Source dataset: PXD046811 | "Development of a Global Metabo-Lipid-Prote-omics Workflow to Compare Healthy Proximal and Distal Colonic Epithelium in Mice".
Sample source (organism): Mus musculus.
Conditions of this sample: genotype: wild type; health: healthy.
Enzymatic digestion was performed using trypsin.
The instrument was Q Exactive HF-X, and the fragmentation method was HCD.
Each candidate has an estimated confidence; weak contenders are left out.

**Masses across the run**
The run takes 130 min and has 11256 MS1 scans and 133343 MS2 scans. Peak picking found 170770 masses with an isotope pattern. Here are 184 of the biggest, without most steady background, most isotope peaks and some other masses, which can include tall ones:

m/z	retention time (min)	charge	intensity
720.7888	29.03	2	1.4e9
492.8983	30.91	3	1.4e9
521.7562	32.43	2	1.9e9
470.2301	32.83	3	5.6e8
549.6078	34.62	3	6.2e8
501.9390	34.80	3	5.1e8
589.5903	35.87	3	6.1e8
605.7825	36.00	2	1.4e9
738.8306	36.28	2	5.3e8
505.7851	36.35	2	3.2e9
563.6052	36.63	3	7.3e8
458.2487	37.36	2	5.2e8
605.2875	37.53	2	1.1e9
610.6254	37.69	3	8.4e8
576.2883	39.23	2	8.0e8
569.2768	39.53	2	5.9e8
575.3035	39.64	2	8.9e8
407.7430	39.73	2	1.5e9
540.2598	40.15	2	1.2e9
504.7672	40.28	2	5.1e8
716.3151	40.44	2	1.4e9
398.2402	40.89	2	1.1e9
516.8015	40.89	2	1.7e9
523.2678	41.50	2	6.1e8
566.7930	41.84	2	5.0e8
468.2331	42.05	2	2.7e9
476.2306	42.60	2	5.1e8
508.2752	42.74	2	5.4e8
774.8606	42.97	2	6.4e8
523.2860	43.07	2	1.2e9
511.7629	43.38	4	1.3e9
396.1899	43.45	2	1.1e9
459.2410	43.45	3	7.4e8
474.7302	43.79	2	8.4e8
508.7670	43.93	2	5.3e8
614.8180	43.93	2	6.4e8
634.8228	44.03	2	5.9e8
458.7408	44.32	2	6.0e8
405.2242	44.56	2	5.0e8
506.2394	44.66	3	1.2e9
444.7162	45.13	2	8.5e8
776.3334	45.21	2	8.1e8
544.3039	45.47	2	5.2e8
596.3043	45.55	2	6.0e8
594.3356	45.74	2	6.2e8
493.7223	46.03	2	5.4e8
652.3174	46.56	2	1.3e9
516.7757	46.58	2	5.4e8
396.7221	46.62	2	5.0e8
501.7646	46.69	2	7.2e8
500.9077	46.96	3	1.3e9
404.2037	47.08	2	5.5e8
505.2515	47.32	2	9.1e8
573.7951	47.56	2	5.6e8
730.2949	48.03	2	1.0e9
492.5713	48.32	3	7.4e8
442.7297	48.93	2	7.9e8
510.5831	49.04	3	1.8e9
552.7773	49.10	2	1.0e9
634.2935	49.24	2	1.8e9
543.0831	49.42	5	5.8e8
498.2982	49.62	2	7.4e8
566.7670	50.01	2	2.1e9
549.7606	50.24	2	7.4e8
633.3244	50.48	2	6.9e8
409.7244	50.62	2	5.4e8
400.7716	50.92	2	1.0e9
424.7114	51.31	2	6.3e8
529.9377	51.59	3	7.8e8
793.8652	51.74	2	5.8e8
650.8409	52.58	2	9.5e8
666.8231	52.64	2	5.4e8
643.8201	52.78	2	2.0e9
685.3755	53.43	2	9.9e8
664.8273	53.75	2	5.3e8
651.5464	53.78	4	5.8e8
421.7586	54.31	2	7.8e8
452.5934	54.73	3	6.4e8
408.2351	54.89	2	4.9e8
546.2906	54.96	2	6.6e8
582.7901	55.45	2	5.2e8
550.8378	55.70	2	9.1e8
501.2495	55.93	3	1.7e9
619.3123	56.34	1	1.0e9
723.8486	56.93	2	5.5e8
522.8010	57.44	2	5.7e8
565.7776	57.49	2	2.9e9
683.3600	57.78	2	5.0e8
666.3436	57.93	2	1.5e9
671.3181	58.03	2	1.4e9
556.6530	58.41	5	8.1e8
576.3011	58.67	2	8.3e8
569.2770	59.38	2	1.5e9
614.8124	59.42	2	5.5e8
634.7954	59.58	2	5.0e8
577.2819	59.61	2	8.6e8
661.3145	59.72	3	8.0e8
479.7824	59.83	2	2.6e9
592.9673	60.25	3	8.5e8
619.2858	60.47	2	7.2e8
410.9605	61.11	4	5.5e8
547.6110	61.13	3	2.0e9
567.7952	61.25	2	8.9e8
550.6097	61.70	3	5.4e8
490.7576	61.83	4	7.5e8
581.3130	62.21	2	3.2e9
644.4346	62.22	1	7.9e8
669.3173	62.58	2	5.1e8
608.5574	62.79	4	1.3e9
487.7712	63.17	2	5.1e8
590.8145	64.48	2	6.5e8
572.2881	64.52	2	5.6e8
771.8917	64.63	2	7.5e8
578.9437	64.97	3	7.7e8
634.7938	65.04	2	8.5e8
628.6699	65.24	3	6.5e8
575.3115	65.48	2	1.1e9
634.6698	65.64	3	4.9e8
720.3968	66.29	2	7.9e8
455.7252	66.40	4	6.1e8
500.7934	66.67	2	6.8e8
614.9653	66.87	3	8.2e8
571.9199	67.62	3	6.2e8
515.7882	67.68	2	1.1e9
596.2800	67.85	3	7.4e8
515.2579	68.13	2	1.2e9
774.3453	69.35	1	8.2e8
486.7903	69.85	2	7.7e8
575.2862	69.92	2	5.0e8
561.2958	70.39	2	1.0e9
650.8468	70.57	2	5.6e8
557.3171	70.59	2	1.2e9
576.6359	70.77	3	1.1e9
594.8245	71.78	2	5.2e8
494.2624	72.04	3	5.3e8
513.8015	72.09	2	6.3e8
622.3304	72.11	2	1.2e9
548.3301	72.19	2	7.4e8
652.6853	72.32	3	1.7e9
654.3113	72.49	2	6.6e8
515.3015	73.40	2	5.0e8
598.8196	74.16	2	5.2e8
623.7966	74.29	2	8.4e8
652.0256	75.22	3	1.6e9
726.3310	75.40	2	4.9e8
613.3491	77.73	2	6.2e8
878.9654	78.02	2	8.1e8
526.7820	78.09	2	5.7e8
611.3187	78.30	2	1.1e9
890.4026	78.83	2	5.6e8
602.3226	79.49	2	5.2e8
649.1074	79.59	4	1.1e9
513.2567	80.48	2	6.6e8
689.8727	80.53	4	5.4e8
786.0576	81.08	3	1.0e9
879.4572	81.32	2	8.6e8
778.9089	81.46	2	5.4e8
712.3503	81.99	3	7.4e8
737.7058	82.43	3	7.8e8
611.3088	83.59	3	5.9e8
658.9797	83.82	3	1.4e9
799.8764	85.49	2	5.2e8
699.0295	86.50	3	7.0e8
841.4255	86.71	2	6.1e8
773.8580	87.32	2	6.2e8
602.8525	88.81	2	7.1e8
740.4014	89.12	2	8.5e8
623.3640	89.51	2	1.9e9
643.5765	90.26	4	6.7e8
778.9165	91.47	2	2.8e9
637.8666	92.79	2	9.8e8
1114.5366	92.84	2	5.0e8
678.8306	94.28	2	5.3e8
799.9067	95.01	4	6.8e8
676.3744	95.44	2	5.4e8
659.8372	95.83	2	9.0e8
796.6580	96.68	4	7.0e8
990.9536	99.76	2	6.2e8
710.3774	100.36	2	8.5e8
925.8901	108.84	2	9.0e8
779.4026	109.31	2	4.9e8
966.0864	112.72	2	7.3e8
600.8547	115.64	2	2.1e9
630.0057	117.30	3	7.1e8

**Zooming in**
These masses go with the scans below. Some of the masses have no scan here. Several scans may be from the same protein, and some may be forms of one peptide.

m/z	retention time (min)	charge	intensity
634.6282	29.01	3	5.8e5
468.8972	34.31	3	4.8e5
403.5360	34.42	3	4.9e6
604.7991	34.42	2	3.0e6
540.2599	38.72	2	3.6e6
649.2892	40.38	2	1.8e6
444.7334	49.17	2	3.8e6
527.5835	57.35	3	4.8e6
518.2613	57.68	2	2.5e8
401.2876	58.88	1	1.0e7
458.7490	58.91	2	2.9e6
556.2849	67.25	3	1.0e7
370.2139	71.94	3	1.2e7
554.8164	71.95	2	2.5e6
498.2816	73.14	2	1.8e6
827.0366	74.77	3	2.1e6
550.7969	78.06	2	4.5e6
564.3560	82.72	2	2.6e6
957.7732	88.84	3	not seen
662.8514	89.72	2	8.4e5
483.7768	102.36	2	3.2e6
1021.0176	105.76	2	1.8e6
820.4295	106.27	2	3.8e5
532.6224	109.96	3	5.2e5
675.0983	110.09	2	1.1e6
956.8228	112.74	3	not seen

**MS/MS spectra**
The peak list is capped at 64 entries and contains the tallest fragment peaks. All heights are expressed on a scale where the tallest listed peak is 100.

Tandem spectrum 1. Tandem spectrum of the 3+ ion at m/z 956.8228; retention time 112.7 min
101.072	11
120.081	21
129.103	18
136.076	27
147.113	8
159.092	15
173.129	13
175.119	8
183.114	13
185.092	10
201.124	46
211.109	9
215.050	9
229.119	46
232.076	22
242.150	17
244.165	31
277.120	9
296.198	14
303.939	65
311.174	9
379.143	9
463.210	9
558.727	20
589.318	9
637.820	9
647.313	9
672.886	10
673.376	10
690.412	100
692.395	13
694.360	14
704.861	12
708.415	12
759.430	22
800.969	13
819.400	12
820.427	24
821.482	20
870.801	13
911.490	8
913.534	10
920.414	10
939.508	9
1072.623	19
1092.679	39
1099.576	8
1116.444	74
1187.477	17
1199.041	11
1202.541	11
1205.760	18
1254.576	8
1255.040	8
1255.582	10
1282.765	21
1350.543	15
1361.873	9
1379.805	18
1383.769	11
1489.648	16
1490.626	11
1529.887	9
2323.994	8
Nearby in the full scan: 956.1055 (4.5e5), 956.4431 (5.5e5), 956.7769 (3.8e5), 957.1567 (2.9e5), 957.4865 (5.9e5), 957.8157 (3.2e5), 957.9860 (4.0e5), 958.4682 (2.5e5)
Fragment annotation: y1+ at 147.113 | y5+ at 589.318 | y7+ at 759.430 | y10+ at 1072.623 | y12+ at 1282.765 | y13+ at 1379.805 | y13++ at 690.412 | b2+ at 232.076 | b3+ at 379.143 | b13+ at 1489.648 | y1-H2O+ at 129.103 | imm(F) at 120.081 | imm(Y) at 136.076
Best candidate: AC[+57.0215]FEYTAKPSGYNPPISILGILEAEK (prob. 90%)

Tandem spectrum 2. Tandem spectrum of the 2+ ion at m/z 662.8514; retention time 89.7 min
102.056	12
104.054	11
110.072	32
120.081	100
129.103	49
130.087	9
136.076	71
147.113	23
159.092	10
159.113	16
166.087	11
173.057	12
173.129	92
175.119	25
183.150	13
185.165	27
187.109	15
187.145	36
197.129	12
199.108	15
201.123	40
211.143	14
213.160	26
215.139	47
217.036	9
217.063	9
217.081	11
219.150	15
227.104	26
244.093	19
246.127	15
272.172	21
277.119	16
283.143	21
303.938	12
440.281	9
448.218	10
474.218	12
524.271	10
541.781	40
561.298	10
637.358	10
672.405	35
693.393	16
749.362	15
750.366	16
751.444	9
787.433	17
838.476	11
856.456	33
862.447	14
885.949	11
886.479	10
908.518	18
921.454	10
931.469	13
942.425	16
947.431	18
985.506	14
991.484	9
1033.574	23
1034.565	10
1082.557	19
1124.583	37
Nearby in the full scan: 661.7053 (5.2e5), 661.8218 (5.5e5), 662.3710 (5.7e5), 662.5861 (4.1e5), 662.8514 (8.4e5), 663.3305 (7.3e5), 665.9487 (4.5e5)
Fragment annotation: y1+ at 147.113 | y4+ at 524.271 | y5+ at 637.358 | y8+ at 908.518 | y10+ at 1124.583 | b2+ at 201.123 | b5+ at 474.218 | y1-H2O+ at 129.103 | y1-NH3+ at 130.087 | a2+ at 173.129 | imm(E) at 102.056 | imm(F) at 120.081
Best candidate: SLSEGTLLEFTK (prob. 99%)

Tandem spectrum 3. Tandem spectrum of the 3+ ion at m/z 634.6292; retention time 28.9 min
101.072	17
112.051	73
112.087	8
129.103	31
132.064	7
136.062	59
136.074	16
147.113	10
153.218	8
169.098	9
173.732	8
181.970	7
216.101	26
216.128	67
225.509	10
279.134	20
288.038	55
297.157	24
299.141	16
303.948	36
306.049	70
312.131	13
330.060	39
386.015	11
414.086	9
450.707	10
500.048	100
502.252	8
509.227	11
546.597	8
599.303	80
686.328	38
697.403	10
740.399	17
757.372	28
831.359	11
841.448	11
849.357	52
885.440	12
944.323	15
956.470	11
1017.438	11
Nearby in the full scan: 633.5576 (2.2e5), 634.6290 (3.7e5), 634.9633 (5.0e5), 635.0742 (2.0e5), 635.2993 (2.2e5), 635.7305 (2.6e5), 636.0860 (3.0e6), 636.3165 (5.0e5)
Fragment annotation: y1+ at 147.113 | y4+ at 502.252 | y5+ at 599.303 | y6+ at 686.328 | y7+ at 757.372 | y8+ at 885.440 | y9+ at 956.470 | b8+ at 849.357 | b10+ at 1017.438 | b10++ at 509.227 | y1-H2O+ at 129.103 | b8-H2O+ at 831.359 | int PAQ at 297.157 | imm(Q) at 101.072
Best candidate: KSSQDSDTPAQASPPEEK (prob. 90%)

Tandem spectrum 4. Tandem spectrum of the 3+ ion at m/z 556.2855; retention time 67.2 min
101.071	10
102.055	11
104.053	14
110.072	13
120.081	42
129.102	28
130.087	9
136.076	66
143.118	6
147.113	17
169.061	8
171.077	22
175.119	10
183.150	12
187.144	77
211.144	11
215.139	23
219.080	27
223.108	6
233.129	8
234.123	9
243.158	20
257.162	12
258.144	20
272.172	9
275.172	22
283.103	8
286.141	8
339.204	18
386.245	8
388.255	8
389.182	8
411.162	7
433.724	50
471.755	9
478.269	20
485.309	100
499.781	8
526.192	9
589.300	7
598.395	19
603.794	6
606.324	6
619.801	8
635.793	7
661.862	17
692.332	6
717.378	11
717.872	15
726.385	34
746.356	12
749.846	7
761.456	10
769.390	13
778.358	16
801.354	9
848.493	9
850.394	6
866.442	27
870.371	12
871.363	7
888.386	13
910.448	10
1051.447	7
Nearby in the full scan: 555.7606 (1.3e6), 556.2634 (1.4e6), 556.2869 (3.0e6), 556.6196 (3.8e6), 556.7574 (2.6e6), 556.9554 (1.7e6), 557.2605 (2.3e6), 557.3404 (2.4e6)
Fragment annotation: y1+ at 147.113 | y2+ at 275.172 | y3+ at 388.255 | y4+ at 485.309 | y4++ at 243.158 | y5+ at 598.395 | y6+ at 761.456 | y7+ at 848.493 | y1-H2O+ at 129.102 | y1-NH3+ at 130.087 | y2-H2O+ at 257.162 | y2-NH3+ at 258.144 | b2-H2O+ at 169.061 | b3-H2O+ at 283.103 | b4-H2O+ at 411.162 | b5-H2O+ at 526.192 | b7-H2O+ at 801.354 | b8-H2O+ at 888.386 | b9-H2O+ at 1051.447 | a1+ at 102.055 | int LP-CO at 183.150 | int LP at 211.144 | int PIQ at 339.204 | imm(Q) at 101.071 | imm(F) at 120.081 | imm(Y) at 136.076
Best candidate: EGNQDKFSYLPIQK (prob. 99%)
Further peaks fit a co-eluting peptide: DMPYQPFSK, charge 2, m/z 556.76; its peaks: y4+ at 478.269 | y5+ at 606.324 | y6+ at 769.390 | y7+ at 866.442

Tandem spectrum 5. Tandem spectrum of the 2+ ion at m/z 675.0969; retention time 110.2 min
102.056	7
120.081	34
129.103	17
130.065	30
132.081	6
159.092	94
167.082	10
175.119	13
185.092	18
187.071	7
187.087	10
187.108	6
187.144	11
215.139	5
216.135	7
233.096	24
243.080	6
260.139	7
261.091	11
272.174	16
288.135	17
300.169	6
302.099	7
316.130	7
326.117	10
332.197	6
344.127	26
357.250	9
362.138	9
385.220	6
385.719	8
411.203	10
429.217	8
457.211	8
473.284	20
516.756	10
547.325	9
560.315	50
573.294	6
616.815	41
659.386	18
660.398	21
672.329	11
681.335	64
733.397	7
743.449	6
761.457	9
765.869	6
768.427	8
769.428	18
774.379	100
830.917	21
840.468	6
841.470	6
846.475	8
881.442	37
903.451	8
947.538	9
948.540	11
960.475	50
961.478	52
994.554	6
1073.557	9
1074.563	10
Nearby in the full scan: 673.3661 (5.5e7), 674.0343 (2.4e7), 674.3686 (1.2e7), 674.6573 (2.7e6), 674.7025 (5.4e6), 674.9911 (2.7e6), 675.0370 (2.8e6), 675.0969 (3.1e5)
Fragment annotation: no ion series assigned
Best candidate: no confident match
A peptide near this m/z would explain some peaks: SKFALITWIGEDVSGLQR, charge 3, m/z 674.04; its peaks: y1+ at 175.119 | b2+ at 216.135 | y4+ at 473.284 | b5+ at 547.325 | y5+ at 560.315 | y6+ at 659.386 | b7+ at 761.457 | y8+ at 903.451 | b8+ at 947.538 | y9+ at 960.475 | y10+ at 1073.557

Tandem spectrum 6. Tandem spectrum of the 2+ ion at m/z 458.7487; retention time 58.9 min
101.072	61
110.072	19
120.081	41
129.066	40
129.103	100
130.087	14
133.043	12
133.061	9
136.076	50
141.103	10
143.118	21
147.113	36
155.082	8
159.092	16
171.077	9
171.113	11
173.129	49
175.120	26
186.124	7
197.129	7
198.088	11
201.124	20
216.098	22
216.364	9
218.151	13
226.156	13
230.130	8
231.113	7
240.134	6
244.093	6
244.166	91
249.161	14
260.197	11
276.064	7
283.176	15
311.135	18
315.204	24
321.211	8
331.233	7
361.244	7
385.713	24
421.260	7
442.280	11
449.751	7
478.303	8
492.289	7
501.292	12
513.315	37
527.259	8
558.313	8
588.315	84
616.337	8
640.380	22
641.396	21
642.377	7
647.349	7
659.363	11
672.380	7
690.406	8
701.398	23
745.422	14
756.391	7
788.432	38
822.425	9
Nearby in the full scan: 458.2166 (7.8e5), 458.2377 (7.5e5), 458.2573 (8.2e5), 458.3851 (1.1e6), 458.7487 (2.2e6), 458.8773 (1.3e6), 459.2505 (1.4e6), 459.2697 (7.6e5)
Fragment annotation: y1+ at 147.113 | y2+ at 244.166 | y3+ at 315.204 | y5+ at 588.315 | y6+ at 701.398 | y7+ at 788.432 | b2+ at 129.066 | b3+ at 216.098 | y1-H2O+ at 129.103 | y1-NH3+ at 130.087 | y2-H2O+ at 226.156 | y7-H2O++ at 385.713 | b3-H2O+ at 198.088 | a2+ at 101.072 | imm(W) at 159.092
Best candidate: GASLSWAPK (prob. 99%)

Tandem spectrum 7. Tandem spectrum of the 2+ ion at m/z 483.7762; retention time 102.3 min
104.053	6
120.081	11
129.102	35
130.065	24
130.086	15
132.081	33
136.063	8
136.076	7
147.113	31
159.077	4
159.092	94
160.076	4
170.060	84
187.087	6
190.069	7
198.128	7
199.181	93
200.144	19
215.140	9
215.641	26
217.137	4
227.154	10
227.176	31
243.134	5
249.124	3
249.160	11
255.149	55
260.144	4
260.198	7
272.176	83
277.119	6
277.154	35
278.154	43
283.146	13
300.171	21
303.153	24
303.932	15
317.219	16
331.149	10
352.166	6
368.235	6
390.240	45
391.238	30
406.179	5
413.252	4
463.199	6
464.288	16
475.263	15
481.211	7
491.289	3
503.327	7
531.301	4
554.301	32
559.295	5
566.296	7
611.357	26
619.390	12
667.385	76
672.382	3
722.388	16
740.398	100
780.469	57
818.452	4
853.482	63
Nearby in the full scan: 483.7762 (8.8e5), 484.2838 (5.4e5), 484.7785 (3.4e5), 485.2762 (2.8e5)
Fragment annotation: y1+ at 147.113 | y2+ at 278.154 | y3+ at 391.238 | y4+ at 554.301 | y5+ at 667.385 | y6+ at 780.469 | b2+ at 300.171 | b3+ at 413.252 | y1-H2O+ at 129.102 | y1-NH3+ at 130.086 | y2-H2O+ at 260.144 | a2+ at 272.176 | p-NH3++ at 475.263 | int LLY at 390.240 | int LLYL at 503.327 | imm(M) at 104.053 | imm(Y) at 136.076 | imm(W) at 159.092
Best candidate: WLLYLMK (prob. 99%)
Further peaks fit a co-eluting peptide: ILEFFGLK, charge 2, m/z 483.79; its peaks: b2+ at 227.176 | y2+ at 260.198 | y3+ at 317.219 | y4+ at 464.288 | y5+ at 611.357 | y6+ at 740.398 | y7+ at 853.482

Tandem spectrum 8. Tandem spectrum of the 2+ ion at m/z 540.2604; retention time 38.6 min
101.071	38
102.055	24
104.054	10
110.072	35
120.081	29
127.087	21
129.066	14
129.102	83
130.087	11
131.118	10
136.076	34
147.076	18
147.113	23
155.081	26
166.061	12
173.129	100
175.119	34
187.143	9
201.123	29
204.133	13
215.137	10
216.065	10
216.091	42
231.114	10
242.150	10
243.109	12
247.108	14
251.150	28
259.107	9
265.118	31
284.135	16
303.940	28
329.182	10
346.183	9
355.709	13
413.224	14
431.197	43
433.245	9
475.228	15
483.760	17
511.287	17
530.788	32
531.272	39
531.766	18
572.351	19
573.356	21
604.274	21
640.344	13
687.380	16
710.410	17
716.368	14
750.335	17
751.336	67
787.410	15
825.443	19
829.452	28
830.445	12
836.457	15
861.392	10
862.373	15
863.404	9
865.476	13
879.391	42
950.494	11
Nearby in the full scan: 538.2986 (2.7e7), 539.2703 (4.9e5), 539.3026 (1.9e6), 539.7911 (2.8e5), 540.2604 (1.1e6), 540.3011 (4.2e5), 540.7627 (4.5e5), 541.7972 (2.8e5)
Fragment annotation: y1+ at 175.119 | y3+ at 346.183 | y4+ at 475.228 | y5+ at 604.274 | y6+ at 751.336 | y7+ at 879.391 | b2+ at 201.123 | b3+ at 329.182 | y7-H2O+ at 861.392 | y7-NH3+ at 862.373 | y7-H2O++ at 431.197 | a2+ at 173.129 | imm(Q) at 101.071 | imm(E) at 102.055 | imm(F) at 120.081
Best candidate: TVQFEENGR (prob. 99%)

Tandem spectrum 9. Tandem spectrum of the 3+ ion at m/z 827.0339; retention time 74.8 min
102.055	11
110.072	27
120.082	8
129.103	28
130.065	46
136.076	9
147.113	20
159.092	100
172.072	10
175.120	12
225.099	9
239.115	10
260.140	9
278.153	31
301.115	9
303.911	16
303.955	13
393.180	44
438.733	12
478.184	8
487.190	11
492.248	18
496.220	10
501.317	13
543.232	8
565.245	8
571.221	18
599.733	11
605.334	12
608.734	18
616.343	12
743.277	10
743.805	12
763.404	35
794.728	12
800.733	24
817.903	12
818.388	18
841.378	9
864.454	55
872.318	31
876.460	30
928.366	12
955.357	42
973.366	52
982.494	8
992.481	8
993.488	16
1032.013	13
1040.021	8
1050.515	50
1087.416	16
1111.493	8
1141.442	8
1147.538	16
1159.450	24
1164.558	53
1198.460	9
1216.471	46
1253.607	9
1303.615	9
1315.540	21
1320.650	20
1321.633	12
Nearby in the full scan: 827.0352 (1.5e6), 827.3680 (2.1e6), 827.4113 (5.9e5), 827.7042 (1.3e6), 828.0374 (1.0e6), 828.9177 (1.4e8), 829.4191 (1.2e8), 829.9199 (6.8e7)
Fragment annotation: y1+ at 147.113 | y2+ at 278.153 | y3+ at 393.180 | y4+ at 492.248 | y5+ at 605.334 | y7+ at 763.404 | y8+ at 864.454 | y9+ at 993.488 | y10+ at 1050.515 | y11+ at 1164.558 | y13+ at 1320.650 | b2+ at 239.115 | b4+ at 496.220 | b6+ at 743.277 | b7+ at 872.318 | b8+ at 973.366 | b8++ at 487.190 | b9+ at 1159.450 | b10+ at 1216.471 | b10++ at 608.734 | b11+ at 1315.540 | b13++ at 743.805 | y1-H2O+ at 129.103 | y11-NH3+ at 1147.538 | y13-NH3+ at 1303.615 | b8-H2O+ at 955.357 | b8-H2O++ at 478.184 | b9-H2O+ at 1141.442 | b9-H2O++ at 571.221 | b10-H2O+ at 1198.460 | b10-H2O++ at 599.733 | int NG at 172.072 | int NGE at 301.115 | imm(E) at 102.055 | imm(H) at 110.072 | imm(W) at 159.092
Best candidate: HTQESC[+57.0215]ETWGVNGETGTLVDMK (prob. 99%)

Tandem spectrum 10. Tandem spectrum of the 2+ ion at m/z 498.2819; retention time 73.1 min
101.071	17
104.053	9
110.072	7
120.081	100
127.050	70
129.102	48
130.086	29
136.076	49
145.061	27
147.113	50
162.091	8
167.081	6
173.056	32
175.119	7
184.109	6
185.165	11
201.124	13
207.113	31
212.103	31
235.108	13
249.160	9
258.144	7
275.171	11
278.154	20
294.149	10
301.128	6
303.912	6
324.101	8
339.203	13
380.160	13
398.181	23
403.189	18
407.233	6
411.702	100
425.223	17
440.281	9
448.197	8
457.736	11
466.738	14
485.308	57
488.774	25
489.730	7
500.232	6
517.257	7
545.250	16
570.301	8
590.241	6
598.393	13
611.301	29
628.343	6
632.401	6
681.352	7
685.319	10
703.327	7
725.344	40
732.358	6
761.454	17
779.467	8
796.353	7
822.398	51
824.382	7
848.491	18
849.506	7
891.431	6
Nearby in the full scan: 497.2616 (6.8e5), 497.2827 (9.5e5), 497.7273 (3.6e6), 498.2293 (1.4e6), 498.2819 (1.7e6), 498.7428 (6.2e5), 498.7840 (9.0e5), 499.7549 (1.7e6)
Against scan 4, this peptide measures about 671.29 Da lighter. Shared peaks include scan 4's y1+, y2+, y4+, y5+, y6+ and y7+.
Fragment annotation: y1+ at 147.113 | y2+ at 275.171 | y4+ at 485.308 | y5+ at 598.393 | y6+ at 761.454 | y7+ at 848.491 | b2+ at 235.108 | y1-H2O+ at 129.102 | y1-NH3+ at 130.086 | y2-NH3+ at 258.144 | b3-H2O+ at 380.160 | a2+ at 207.113 | int PIQ at 339.203 | imm(Q) at 101.071 | imm(F) at 120.081 | imm(Y) at 136.076
Best candidate: FSYLPIQK (prob. 99%)
Further peaks fit a co-eluting peptide: GDPNWFMK, charge 2, m/z 497.73; its peaks: b2+ at 173.056 | y2+ at 278.154 | y3+ at 425.223 | y4+ at 611.301 | y5+ at 725.344 | y6+ at 822.398

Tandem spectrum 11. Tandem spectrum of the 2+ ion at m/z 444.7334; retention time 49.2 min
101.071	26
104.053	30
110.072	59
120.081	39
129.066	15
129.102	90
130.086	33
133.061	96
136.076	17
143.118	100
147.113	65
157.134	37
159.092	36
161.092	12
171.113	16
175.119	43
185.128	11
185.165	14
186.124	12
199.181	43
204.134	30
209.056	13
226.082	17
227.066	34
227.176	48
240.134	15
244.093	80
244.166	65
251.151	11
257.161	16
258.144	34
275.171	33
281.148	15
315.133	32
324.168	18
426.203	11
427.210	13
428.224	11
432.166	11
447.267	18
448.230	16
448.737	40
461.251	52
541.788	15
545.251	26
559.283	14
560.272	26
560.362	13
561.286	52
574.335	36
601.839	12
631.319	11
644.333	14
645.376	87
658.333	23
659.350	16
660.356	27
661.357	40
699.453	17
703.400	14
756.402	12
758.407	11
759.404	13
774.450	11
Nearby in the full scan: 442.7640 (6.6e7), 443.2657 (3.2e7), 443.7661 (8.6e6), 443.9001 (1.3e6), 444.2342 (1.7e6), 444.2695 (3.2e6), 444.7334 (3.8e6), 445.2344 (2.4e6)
Fragment annotation: y1+ at 147.113 | y2+ at 275.171 | y3+ at 461.251 | y4+ at 574.335 | y5+ at 645.376 | b2+ at 244.093 | b3+ at 315.133 | y1-H2O+ at 129.102 | y1-NH3+ at 130.086 | y2-H2O+ at 257.161 | y2-NH3+ at 258.144 | y6-NH3+ at 756.402 | b2-H2O+ at 226.082 | b2-NH3+ at 227.066 | imm(Q) at 101.071 | imm(W) at 159.092
Best candidate: DQALWQK (prob. 99%)

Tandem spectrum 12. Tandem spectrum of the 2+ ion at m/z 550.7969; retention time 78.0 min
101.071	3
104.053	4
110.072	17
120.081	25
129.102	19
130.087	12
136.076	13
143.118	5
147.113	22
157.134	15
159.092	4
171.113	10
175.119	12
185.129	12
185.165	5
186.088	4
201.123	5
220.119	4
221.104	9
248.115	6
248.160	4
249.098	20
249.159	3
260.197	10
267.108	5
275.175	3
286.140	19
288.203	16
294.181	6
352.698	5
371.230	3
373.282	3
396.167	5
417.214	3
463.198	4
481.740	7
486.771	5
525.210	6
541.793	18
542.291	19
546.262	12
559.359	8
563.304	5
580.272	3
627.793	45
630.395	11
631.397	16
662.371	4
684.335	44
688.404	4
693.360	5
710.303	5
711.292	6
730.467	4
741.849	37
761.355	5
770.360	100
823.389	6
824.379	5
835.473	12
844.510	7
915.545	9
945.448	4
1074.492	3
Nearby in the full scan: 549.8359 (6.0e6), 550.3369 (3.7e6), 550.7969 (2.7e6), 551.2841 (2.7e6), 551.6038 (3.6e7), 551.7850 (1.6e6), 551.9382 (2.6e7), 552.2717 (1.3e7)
Fragment annotation: y1+ at 147.113 | y2+ at 260.197 | y3+ at 373.282 | y4+ at 559.359 | y5+ at 688.404 | y6+ at 835.473 | y7++ at 486.771 | y1-H2O+ at 129.102 | y1-NH3+ at 130.087 | b2-H2O+ at 248.115 | b2-NH3+ at 249.098 | b3-NH3+ at 396.167 | b4-NH3+ at 525.210 | b5-H2O+ at 710.303 | b5-NH3+ at 711.292 | b6-H2O+ at 823.389 | b6-NH3+ at 824.379 | a1+ at 101.071 | p-H2O++ at 541.793 | p-NH3++ at 542.291 | int FEW at 463.198 | imm(H) at 110.072 | imm(F) at 120.081 | imm(W) at 159.092
Best candidate: QHFEWLLK (prob. 99%)

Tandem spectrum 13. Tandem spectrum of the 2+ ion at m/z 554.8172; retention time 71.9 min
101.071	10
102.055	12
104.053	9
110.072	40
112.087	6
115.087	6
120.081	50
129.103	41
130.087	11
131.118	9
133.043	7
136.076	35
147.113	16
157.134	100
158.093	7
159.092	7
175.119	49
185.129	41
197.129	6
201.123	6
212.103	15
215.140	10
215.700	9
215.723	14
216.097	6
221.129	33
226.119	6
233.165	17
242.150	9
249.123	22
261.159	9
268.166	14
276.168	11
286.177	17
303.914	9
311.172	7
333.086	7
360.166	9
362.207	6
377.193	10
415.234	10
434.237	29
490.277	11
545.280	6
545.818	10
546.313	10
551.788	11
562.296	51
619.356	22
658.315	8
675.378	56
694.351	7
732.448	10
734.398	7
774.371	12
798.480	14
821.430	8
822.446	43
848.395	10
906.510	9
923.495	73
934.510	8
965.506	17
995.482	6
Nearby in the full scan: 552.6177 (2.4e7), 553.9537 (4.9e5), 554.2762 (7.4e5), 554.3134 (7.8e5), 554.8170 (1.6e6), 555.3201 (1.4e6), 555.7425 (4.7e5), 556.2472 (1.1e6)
Fragment annotation: y1+ at 175.119 | y2+ at 276.168 | y4+ at 434.237 | y5+ at 562.296 | y6+ at 675.378 | y7+ at 822.446 | y8+ at 923.495 | b2+ at 185.129 | b3+ at 286.177 | y1-NH3+ at 158.093 | b3-H2O+ at 268.166 | b4-H2O+ at 415.234 | a2+ at 157.134 | int IT-H2O at 197.129 | int IT at 215.140 | int QS at 216.097 | int TF-CO at 221.129 | int FL-CO at 233.165 | int LQ at 242.150 | int TF at 249.123 | int FL at 261.159 | int ITF at 362.207 | imm(Q) at 101.071 | imm(R-NH3) at 112.087 | imm(F) at 120.081
Best candidate: AITFLQSATR isolated at M+1 (prob. 85%)
Further peaks fit a co-eluting peptide: YGRLPFSIR, charge 2, m/z 554.82; its peaks: b3+ at 377.193 | b4+ at 490.277 | y5+ at 619.356 | b6+ at 734.398 | b7+ at 821.430 | b8+ at 934.510

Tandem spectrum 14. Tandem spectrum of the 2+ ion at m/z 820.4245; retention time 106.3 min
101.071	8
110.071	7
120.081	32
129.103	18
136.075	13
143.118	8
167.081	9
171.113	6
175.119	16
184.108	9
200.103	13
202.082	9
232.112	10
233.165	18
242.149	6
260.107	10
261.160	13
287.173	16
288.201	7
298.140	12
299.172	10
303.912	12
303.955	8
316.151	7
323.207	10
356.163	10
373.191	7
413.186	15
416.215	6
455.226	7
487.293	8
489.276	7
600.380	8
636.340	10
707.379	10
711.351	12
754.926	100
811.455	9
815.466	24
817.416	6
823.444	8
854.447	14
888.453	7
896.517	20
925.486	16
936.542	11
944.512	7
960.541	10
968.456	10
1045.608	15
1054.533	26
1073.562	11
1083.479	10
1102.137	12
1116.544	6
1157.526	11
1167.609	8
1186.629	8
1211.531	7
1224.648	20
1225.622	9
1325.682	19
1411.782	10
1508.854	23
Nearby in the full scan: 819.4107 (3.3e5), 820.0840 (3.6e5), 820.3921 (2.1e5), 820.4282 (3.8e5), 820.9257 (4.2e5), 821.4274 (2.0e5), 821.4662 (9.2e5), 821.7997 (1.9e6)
Fragment annotation: y1+ at 175.119 | y2+ at 288.201 | y5+ at 489.276 | y6+ at 636.340 | y7+ at 707.379 | y8+ at 854.447 | y9+ at 925.486 | y10+ at 1054.533 | y11+ at 1167.609 | y12+ at 1224.648 | y13+ at 1325.682 | b3+ at 202.082 | b5+ at 416.215 | b6-H2O+ at 455.226 | imm(F) at 120.081
Best candidate: SGGITGIEAFAFGSGLR (prob. 99%)

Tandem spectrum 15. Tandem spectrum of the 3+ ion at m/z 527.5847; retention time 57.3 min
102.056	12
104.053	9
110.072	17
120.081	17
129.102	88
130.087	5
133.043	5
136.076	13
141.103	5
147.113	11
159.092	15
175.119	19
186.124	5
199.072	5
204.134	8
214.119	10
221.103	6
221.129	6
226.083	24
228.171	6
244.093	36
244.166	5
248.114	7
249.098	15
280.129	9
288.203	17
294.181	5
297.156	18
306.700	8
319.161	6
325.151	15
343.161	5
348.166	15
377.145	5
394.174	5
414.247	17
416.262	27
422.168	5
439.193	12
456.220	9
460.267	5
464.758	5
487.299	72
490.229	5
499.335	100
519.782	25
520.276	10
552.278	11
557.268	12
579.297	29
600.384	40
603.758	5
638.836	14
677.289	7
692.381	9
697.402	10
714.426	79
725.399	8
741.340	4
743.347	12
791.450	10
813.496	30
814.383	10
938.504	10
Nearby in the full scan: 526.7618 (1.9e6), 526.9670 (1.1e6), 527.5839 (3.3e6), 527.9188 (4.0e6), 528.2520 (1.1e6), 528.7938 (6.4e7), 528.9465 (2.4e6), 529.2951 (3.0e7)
Fragment annotation: y1+ at 147.113 | y2+ at 204.134 | y3+ at 319.161 | y4+ at 456.220 | y5+ at 557.268 | y6+ at 743.347 | y7+ at 814.383 | y10++ at 603.758 | y11++ at 677.289 | y12++ at 741.340 | b2+ at 228.171 | y1-H2O+ at 129.102 | y1-NH3+ at 130.087 | y2-H2O+ at 186.124 | y4-NH3+ at 439.193 | imm(M) at 104.053 | imm(H) at 110.072 | imm(F) at 120.081 | imm(C(cam)) at 133.043 | imm(W) at 159.092
Best candidate: VKFTC[+57.0215]MAWTHDGK (prob. 99%)

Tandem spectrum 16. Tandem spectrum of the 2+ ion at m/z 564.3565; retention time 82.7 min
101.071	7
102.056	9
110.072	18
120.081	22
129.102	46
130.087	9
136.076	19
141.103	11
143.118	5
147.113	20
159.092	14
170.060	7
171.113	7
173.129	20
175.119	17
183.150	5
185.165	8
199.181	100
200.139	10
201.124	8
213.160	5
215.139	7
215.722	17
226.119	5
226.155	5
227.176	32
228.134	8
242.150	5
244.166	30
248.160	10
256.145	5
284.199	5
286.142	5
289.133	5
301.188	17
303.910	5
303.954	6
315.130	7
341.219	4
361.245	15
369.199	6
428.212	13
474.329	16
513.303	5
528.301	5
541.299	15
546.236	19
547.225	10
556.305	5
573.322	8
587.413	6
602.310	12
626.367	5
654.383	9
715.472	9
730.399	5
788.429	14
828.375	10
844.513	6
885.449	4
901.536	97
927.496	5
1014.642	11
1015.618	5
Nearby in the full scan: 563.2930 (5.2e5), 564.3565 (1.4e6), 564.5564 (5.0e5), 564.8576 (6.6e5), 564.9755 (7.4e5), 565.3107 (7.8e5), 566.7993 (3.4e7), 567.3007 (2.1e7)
Fragment annotation: y1+ at 147.113 | y2+ at 248.160 | y3+ at 361.245 | y4+ at 474.329 | y5+ at 587.413 | y6+ at 715.472 | y7+ at 844.513 | y8+ at 901.536 | b2+ at 227.176 | b3+ at 284.199 | b5+ at 541.299 | b6+ at 654.383 | y1-H2O+ at 129.102 | y1-NH3+ at 130.087 | a2+ at 199.181 | a5+ at 513.303 | int LG-CO at 143.118 | int LG at 171.113 | int LT at 215.139 | int QI at 242.150 | int GEQ at 315.130 | int LGEQ at 428.212 | imm(Q) at 101.071 | imm(E) at 102.056
Best candidate: LLGEQIILTK (prob. 99%)

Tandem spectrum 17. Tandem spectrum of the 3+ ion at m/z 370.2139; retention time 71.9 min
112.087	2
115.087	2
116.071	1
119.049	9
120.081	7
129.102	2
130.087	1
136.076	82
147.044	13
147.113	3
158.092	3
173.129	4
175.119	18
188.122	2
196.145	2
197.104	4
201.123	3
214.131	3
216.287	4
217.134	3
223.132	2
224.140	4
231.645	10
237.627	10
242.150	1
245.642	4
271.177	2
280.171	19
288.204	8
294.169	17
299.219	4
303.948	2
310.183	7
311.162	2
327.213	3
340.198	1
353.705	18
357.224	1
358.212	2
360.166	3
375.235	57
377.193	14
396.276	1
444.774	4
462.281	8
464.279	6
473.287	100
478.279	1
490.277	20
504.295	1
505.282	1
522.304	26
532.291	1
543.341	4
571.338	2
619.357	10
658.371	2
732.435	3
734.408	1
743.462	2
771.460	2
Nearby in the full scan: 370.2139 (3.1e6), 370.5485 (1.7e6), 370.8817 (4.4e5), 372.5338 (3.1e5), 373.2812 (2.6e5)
Fragment annotation: y1+ at 175.119 | y2+ at 288.204 | y3+ at 375.235 | y3++ at 188.122 | y4+ at 522.304 | y5+ at 619.357 | y5++ at 310.183 | y6+ at 732.435 | y7++ at 444.774 | y8++ at 473.287 | b3+ at 377.193 | b4+ at 490.277 | b4++ at 245.642 | b5++ at 294.169 | y1-NH3+ at 158.092 | y2-NH3+ at 271.177 | y3-H2O+ at 357.224 | y3-NH3+ at 358.212 | y4-H2O+ at 504.295 | y4-NH3+ at 505.282 | y8-H2O++ at 464.279 | b3-NH3+ at 360.166 | a4+ at 462.281 | int SI-CO at 173.129 | int SI at 201.123 | int GR at 214.131 | int GRL at 327.213 | imm(R-NH3) at 112.087 | imm(F) at 120.081 | imm(Y) at 136.076
Best candidate: YGRLPFSIR (prob. 99%)

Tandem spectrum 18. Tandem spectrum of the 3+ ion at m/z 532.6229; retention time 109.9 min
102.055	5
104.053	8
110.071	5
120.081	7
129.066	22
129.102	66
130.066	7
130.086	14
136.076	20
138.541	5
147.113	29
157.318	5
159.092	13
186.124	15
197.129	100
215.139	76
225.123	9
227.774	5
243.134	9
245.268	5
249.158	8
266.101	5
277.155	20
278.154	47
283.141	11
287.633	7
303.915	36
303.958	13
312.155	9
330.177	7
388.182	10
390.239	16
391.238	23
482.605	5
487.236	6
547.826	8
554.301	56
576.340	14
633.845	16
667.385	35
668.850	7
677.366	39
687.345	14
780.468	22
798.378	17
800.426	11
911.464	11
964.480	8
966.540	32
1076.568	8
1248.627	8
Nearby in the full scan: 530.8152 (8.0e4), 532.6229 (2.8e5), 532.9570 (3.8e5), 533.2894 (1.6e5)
Against scan 7, the neutral mass is about 629.31 Da heavier. The peaks in common include that scan's y1+, y2+, y3+, y4+, y5+ and y6+.
Fragment annotation: y1+ at 147.113 | y2+ at 278.154 | y3+ at 391.238 | y4+ at 554.301 | y5+ at 667.385 | y6+ at 780.468 | y7+ at 966.540 | y8++ at 547.826 | y9++ at 576.340 | y10++ at 633.845 | y11++ at 677.366 | b2+ at 243.134 | y1-H2O+ at 129.102 | y1-NH3+ at 130.086 | y11-NH3++ at 668.850 | b2-H2O+ at 225.123 | b3-H2O+ at 312.155 | b7-H2O+ at 798.378 | b8-H2O+ at 911.464 | a1+ at 102.055 | a2+ at 215.139 | int GK at 186.124 | int LY-CO at 249.158 | int LY at 277.155 | int SN[+0.9840]GK at 388.182 | int LLY at 390.239 | imm(M) at 104.053 | imm(Y) at 136.076 | imm(W) at 159.092
Best candidate: EISN[+0.9840]GKWLLYLMK (prob. 90%)

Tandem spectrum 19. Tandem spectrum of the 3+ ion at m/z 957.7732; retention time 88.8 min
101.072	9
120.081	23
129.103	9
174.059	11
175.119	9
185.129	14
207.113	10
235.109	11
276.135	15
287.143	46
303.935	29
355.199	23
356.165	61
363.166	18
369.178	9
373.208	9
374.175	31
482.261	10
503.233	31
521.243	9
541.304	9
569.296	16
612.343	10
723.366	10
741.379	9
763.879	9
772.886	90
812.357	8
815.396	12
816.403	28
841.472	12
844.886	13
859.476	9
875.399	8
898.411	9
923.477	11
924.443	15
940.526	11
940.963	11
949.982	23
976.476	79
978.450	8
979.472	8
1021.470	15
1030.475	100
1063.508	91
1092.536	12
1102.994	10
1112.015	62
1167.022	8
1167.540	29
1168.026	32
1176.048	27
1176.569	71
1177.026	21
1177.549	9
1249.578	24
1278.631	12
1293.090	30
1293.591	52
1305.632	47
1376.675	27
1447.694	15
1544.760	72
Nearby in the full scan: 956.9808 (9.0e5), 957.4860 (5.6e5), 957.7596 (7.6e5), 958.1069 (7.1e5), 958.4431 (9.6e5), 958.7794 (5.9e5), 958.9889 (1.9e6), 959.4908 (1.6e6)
Fragment annotation: y7+ at 898.411 | y15++ at 924.443 | y17++ at 1030.475 | y18++ at 1112.015 | y19++ at 1176.048 | y20++ at 1249.578 | y21++ at 1293.090 | b1+ at 174.059 | b2+ at 287.143 | b3+ at 374.175 | b4+ at 521.243 | b6+ at 812.357 | y1-H2O+ at 129.103 | y8-H2O+ at 979.472 | y10-H2O+ at 1167.540 | y17-H2O++ at 1021.470 | y18-H2O++ at 1102.994 | y19-H2O++ at 1167.022 | b3-H2O+ at 356.165 | b4-H2O+ at 503.233 | b16-H2O++ at 978.450 | int SFQ at 363.166 | imm(Q) at 101.072 | imm(F) at 120.081 | y21++ isotope at 1293.591
Best candidate: [+42.0106]-MLSFQYPDVYRDETSVQEYHGHK (prob. 90%)

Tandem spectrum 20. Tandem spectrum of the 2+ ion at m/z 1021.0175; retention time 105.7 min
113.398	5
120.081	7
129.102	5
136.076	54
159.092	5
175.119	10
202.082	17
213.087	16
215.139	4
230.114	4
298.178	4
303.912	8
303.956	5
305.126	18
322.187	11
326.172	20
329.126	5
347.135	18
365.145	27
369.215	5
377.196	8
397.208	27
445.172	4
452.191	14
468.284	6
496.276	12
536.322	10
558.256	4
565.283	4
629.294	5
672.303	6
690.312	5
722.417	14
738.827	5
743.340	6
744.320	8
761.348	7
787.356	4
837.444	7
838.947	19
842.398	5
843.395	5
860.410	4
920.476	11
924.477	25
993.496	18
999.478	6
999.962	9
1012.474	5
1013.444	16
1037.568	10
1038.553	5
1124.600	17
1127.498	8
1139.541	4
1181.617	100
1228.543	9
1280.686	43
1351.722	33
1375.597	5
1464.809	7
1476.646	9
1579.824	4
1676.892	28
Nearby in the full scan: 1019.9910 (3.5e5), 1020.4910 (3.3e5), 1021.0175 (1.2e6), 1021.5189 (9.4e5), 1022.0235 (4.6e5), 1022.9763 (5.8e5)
Fragment annotation: y1+ at 175.119 | y2+ at 322.187 | y4+ at 536.322 | y6+ at 722.417 | y7+ at 837.444 | y8+ at 924.477 | y9+ at 1037.568 | y10+ at 1124.600 | y11+ at 1181.617 | y12+ at 1280.686 | y13+ at 1351.722 | y14+ at 1464.809 | y15+ at 1579.824 | y16+ at 1676.892 | y16++ at 838.947 | y17++ at 920.476 | b2+ at 202.082 | b3+ at 365.145 | b6+ at 690.312 | b7+ at 761.348 | b8+ at 860.410 | b3-H2O+ at 347.135 | b4-NH3+ at 445.172 | b6-H2O+ at 672.303 | b7-H2O+ at 743.340 | b7-NH3+ at 744.320 | b8-H2O+ at 842.398 | b8-NH3+ at 843.395 | int PD at 213.087 | int TI at 215.139 | int PDL at 326.172 | int PDLA at 397.208 | int PDLAV at 496.276 | imm(F) at 120.081 | imm(Y) at 136.076
Best candidate: NSYPDLAVGSLSDSVTIFR (prob. 99%)

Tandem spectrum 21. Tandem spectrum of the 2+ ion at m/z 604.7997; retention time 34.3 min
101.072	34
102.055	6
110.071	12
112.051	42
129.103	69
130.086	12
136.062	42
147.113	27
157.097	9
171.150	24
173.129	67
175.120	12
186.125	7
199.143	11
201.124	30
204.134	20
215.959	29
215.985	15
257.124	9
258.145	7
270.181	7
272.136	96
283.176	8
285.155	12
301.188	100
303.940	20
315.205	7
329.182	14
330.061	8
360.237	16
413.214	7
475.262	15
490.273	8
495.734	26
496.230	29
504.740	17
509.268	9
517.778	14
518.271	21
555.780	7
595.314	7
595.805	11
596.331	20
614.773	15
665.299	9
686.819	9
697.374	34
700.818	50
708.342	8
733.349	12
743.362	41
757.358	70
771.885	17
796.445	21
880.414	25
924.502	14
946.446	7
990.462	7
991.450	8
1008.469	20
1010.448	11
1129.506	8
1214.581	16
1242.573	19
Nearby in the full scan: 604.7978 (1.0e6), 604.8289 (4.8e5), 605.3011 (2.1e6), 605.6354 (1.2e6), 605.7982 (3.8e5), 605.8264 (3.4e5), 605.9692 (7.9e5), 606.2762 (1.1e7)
Against scan 8, the neutral mass is about 129.08 Da heavier. Shared peaks include scan 8's b2+ and b3+. Shifted by that mass: scan 8's y3+ to 475.262 (y4+ here), y5+ to 733.349 (y6+ here), y6+ to 880.414 (y7+ here), y7+ to 1008.469 (y8+ here).
Fragment annotation: y1+ at 147.113 | y3+ at 360.237 | y4+ at 475.262 | y6+ at 733.349 | y7+ at 880.414 | y8+ at 1008.469 | y8++ at 504.740 | b2+ at 201.124 | b3+ at 329.182 | y1-H2O+ at 129.103 | y1-NH3+ at 130.086 | y8-H2O+ at 990.462 | y8-NH3+ at 991.450 | y8-H2O++ at 495.734 | y8-NH3++ at 496.230 | a2+ at 173.129 | a3+ at 301.188 | imm(Q) at 101.072 | imm(E) at 102.055
Best candidate: TVQFEEN[+0.9840]GRK (prob. 98%)

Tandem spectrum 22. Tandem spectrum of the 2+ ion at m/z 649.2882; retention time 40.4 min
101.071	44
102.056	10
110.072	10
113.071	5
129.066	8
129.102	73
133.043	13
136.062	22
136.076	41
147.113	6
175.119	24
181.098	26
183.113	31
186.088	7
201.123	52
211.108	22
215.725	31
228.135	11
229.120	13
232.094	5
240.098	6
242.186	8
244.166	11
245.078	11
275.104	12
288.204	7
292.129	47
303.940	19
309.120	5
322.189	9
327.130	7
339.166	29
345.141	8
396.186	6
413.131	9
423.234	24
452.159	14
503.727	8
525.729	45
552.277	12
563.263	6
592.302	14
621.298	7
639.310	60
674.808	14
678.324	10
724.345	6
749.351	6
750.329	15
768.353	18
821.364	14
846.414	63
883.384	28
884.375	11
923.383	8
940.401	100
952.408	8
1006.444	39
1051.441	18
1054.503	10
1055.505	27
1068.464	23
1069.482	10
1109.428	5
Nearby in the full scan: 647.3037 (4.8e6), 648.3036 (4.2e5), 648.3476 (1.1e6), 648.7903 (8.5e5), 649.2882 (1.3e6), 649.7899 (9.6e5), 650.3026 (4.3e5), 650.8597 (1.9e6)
Fragment annotation: y1+ at 147.113 | y5+ at 621.298 | y6+ at 678.324 | y8+ at 846.414 | y9+ at 1006.444 | y9++ at 503.727 | b2+ at 292.129 | b3+ at 452.159 | y1-H2O+ at 129.102 | b2-NH3+ at 275.104 | imm(Q) at 101.071 | imm(C(cam)) at 133.043 | imm(Y) at 136.076
Best candidate: YQC[+57.0215]PAGC[+57.0215]LSNK (prob. 99%)

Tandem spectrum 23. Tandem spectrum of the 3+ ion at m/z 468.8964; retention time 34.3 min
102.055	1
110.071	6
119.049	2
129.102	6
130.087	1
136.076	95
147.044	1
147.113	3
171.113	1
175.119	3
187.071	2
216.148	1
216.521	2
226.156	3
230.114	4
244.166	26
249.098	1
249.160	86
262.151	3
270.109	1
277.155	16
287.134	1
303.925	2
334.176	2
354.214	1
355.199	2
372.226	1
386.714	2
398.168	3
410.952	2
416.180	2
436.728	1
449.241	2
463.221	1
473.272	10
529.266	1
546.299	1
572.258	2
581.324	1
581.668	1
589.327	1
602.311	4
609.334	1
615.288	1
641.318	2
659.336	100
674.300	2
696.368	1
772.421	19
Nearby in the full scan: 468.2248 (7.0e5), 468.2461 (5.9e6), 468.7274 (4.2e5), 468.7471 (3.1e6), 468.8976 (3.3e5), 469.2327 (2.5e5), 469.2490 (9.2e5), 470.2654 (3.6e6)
Fragment annotation: y1+ at 175.119 | y2+ at 262.151 | y5+ at 609.334 | y6+ at 696.368 | b4+ at 572.258 | p-NH3+++ at 463.221 | imm(H) at 110.071 | imm(Y) at 136.076
Best candidate: DRYHHSSFLSR (prob. 55%)
Further peaks fit a co-eluting peptide: YLGETQPK, charge 2, m/z 468.25; its peaks: y1+ at 147.113 | y2+ at 244.166 | b2+ at 277.155 | b3+ at 334.176 | y3+ at 372.226 | y4+ at 473.272 | y5+ at 602.311 | y6+ at 659.336 | y7+ at 772.421

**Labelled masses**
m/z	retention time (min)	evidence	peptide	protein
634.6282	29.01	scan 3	KSSQDSDTPAQASPPEEK	Arhgap27
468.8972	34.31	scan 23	DRYHHSSFLSR (uncertain)	Slc12a8, if the peptide is right
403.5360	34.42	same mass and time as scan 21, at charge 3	TVQFEEN[+0.9840]GRK	Cct3
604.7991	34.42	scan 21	TVQFEEN[+0.9840]GRK	Cct3
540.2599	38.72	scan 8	TVQFEENGR	Cct3
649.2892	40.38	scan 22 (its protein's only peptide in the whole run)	YQC[+57.0215]PAGC[+57.0215]LSNK	Crispld2 (rests on one peptide)
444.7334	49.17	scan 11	DQALWQK	Entpd1
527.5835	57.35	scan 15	VKFTC[+57.0215]MAWTHDGK	Prep
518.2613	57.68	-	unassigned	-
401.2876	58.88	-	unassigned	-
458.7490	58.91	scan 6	GASLSWAPK	Arhgap27
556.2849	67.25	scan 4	EGNQDKFSYLPIQK	Itga6
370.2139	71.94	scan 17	YGRLPFSIR	Aco1
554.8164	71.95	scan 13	AITFLQSATR isolated at M+1	-
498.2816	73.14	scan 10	FSYLPIQK	Itga6
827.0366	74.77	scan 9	HTQESC[+57.0215]ETWGVNGETGTLVDMK	Cct3
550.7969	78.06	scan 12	QHFEWLLK	Prep
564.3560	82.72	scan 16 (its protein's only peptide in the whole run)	LLGEQIILTK	Pet117 (rests on one peptide)
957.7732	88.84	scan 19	[+42.0106]-MLSFQYPDVYRDETSVQEYHGHK	Prep
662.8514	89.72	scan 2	SLSEGTLLEFTK	Slc12a8
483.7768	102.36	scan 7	WLLYLMK	Itga6
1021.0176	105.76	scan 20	NSYPDLAVGSLSDSVTIFR	Itga6
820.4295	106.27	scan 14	SGGITGIEAFAFGSGLR	Setd1a
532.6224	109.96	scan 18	EISN[+0.9840]GKWLLYLMK	Itga6
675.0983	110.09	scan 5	unassigned	-
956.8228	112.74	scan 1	AC[+57.0215]FEYTAKPSGYNPPISILGILEAEK	Itga6

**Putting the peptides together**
- Scans 1, 4, 7, 10, 18 and 20: 6 peptides of Integrin alpha-6 (Itga6, Q61739). These scans cover residues 445-463, 501-526, 646-659 and 858-870 of its 1091 residues.
- Scans 3 and 6: 2 peptides of Rho GTPase-activating protein 27 (Arhgap27, A2AB59). These scans cover residues 457-474 and 544-552 of its 869 residues.
- Scans 8, 9 and 21: 3 peptides of T-complex protein 1 subunit gamma (Cct3, P80318). These scans cover residues 182-191 and 470-491 of its 545 residues.
- Scans 12, 15 and 19: 3 peptides of Prolyl endopeptidase (Prep, Q9QUR6). These scans cover residues 1-23, 171-183 and 606-613 of its 710 residues.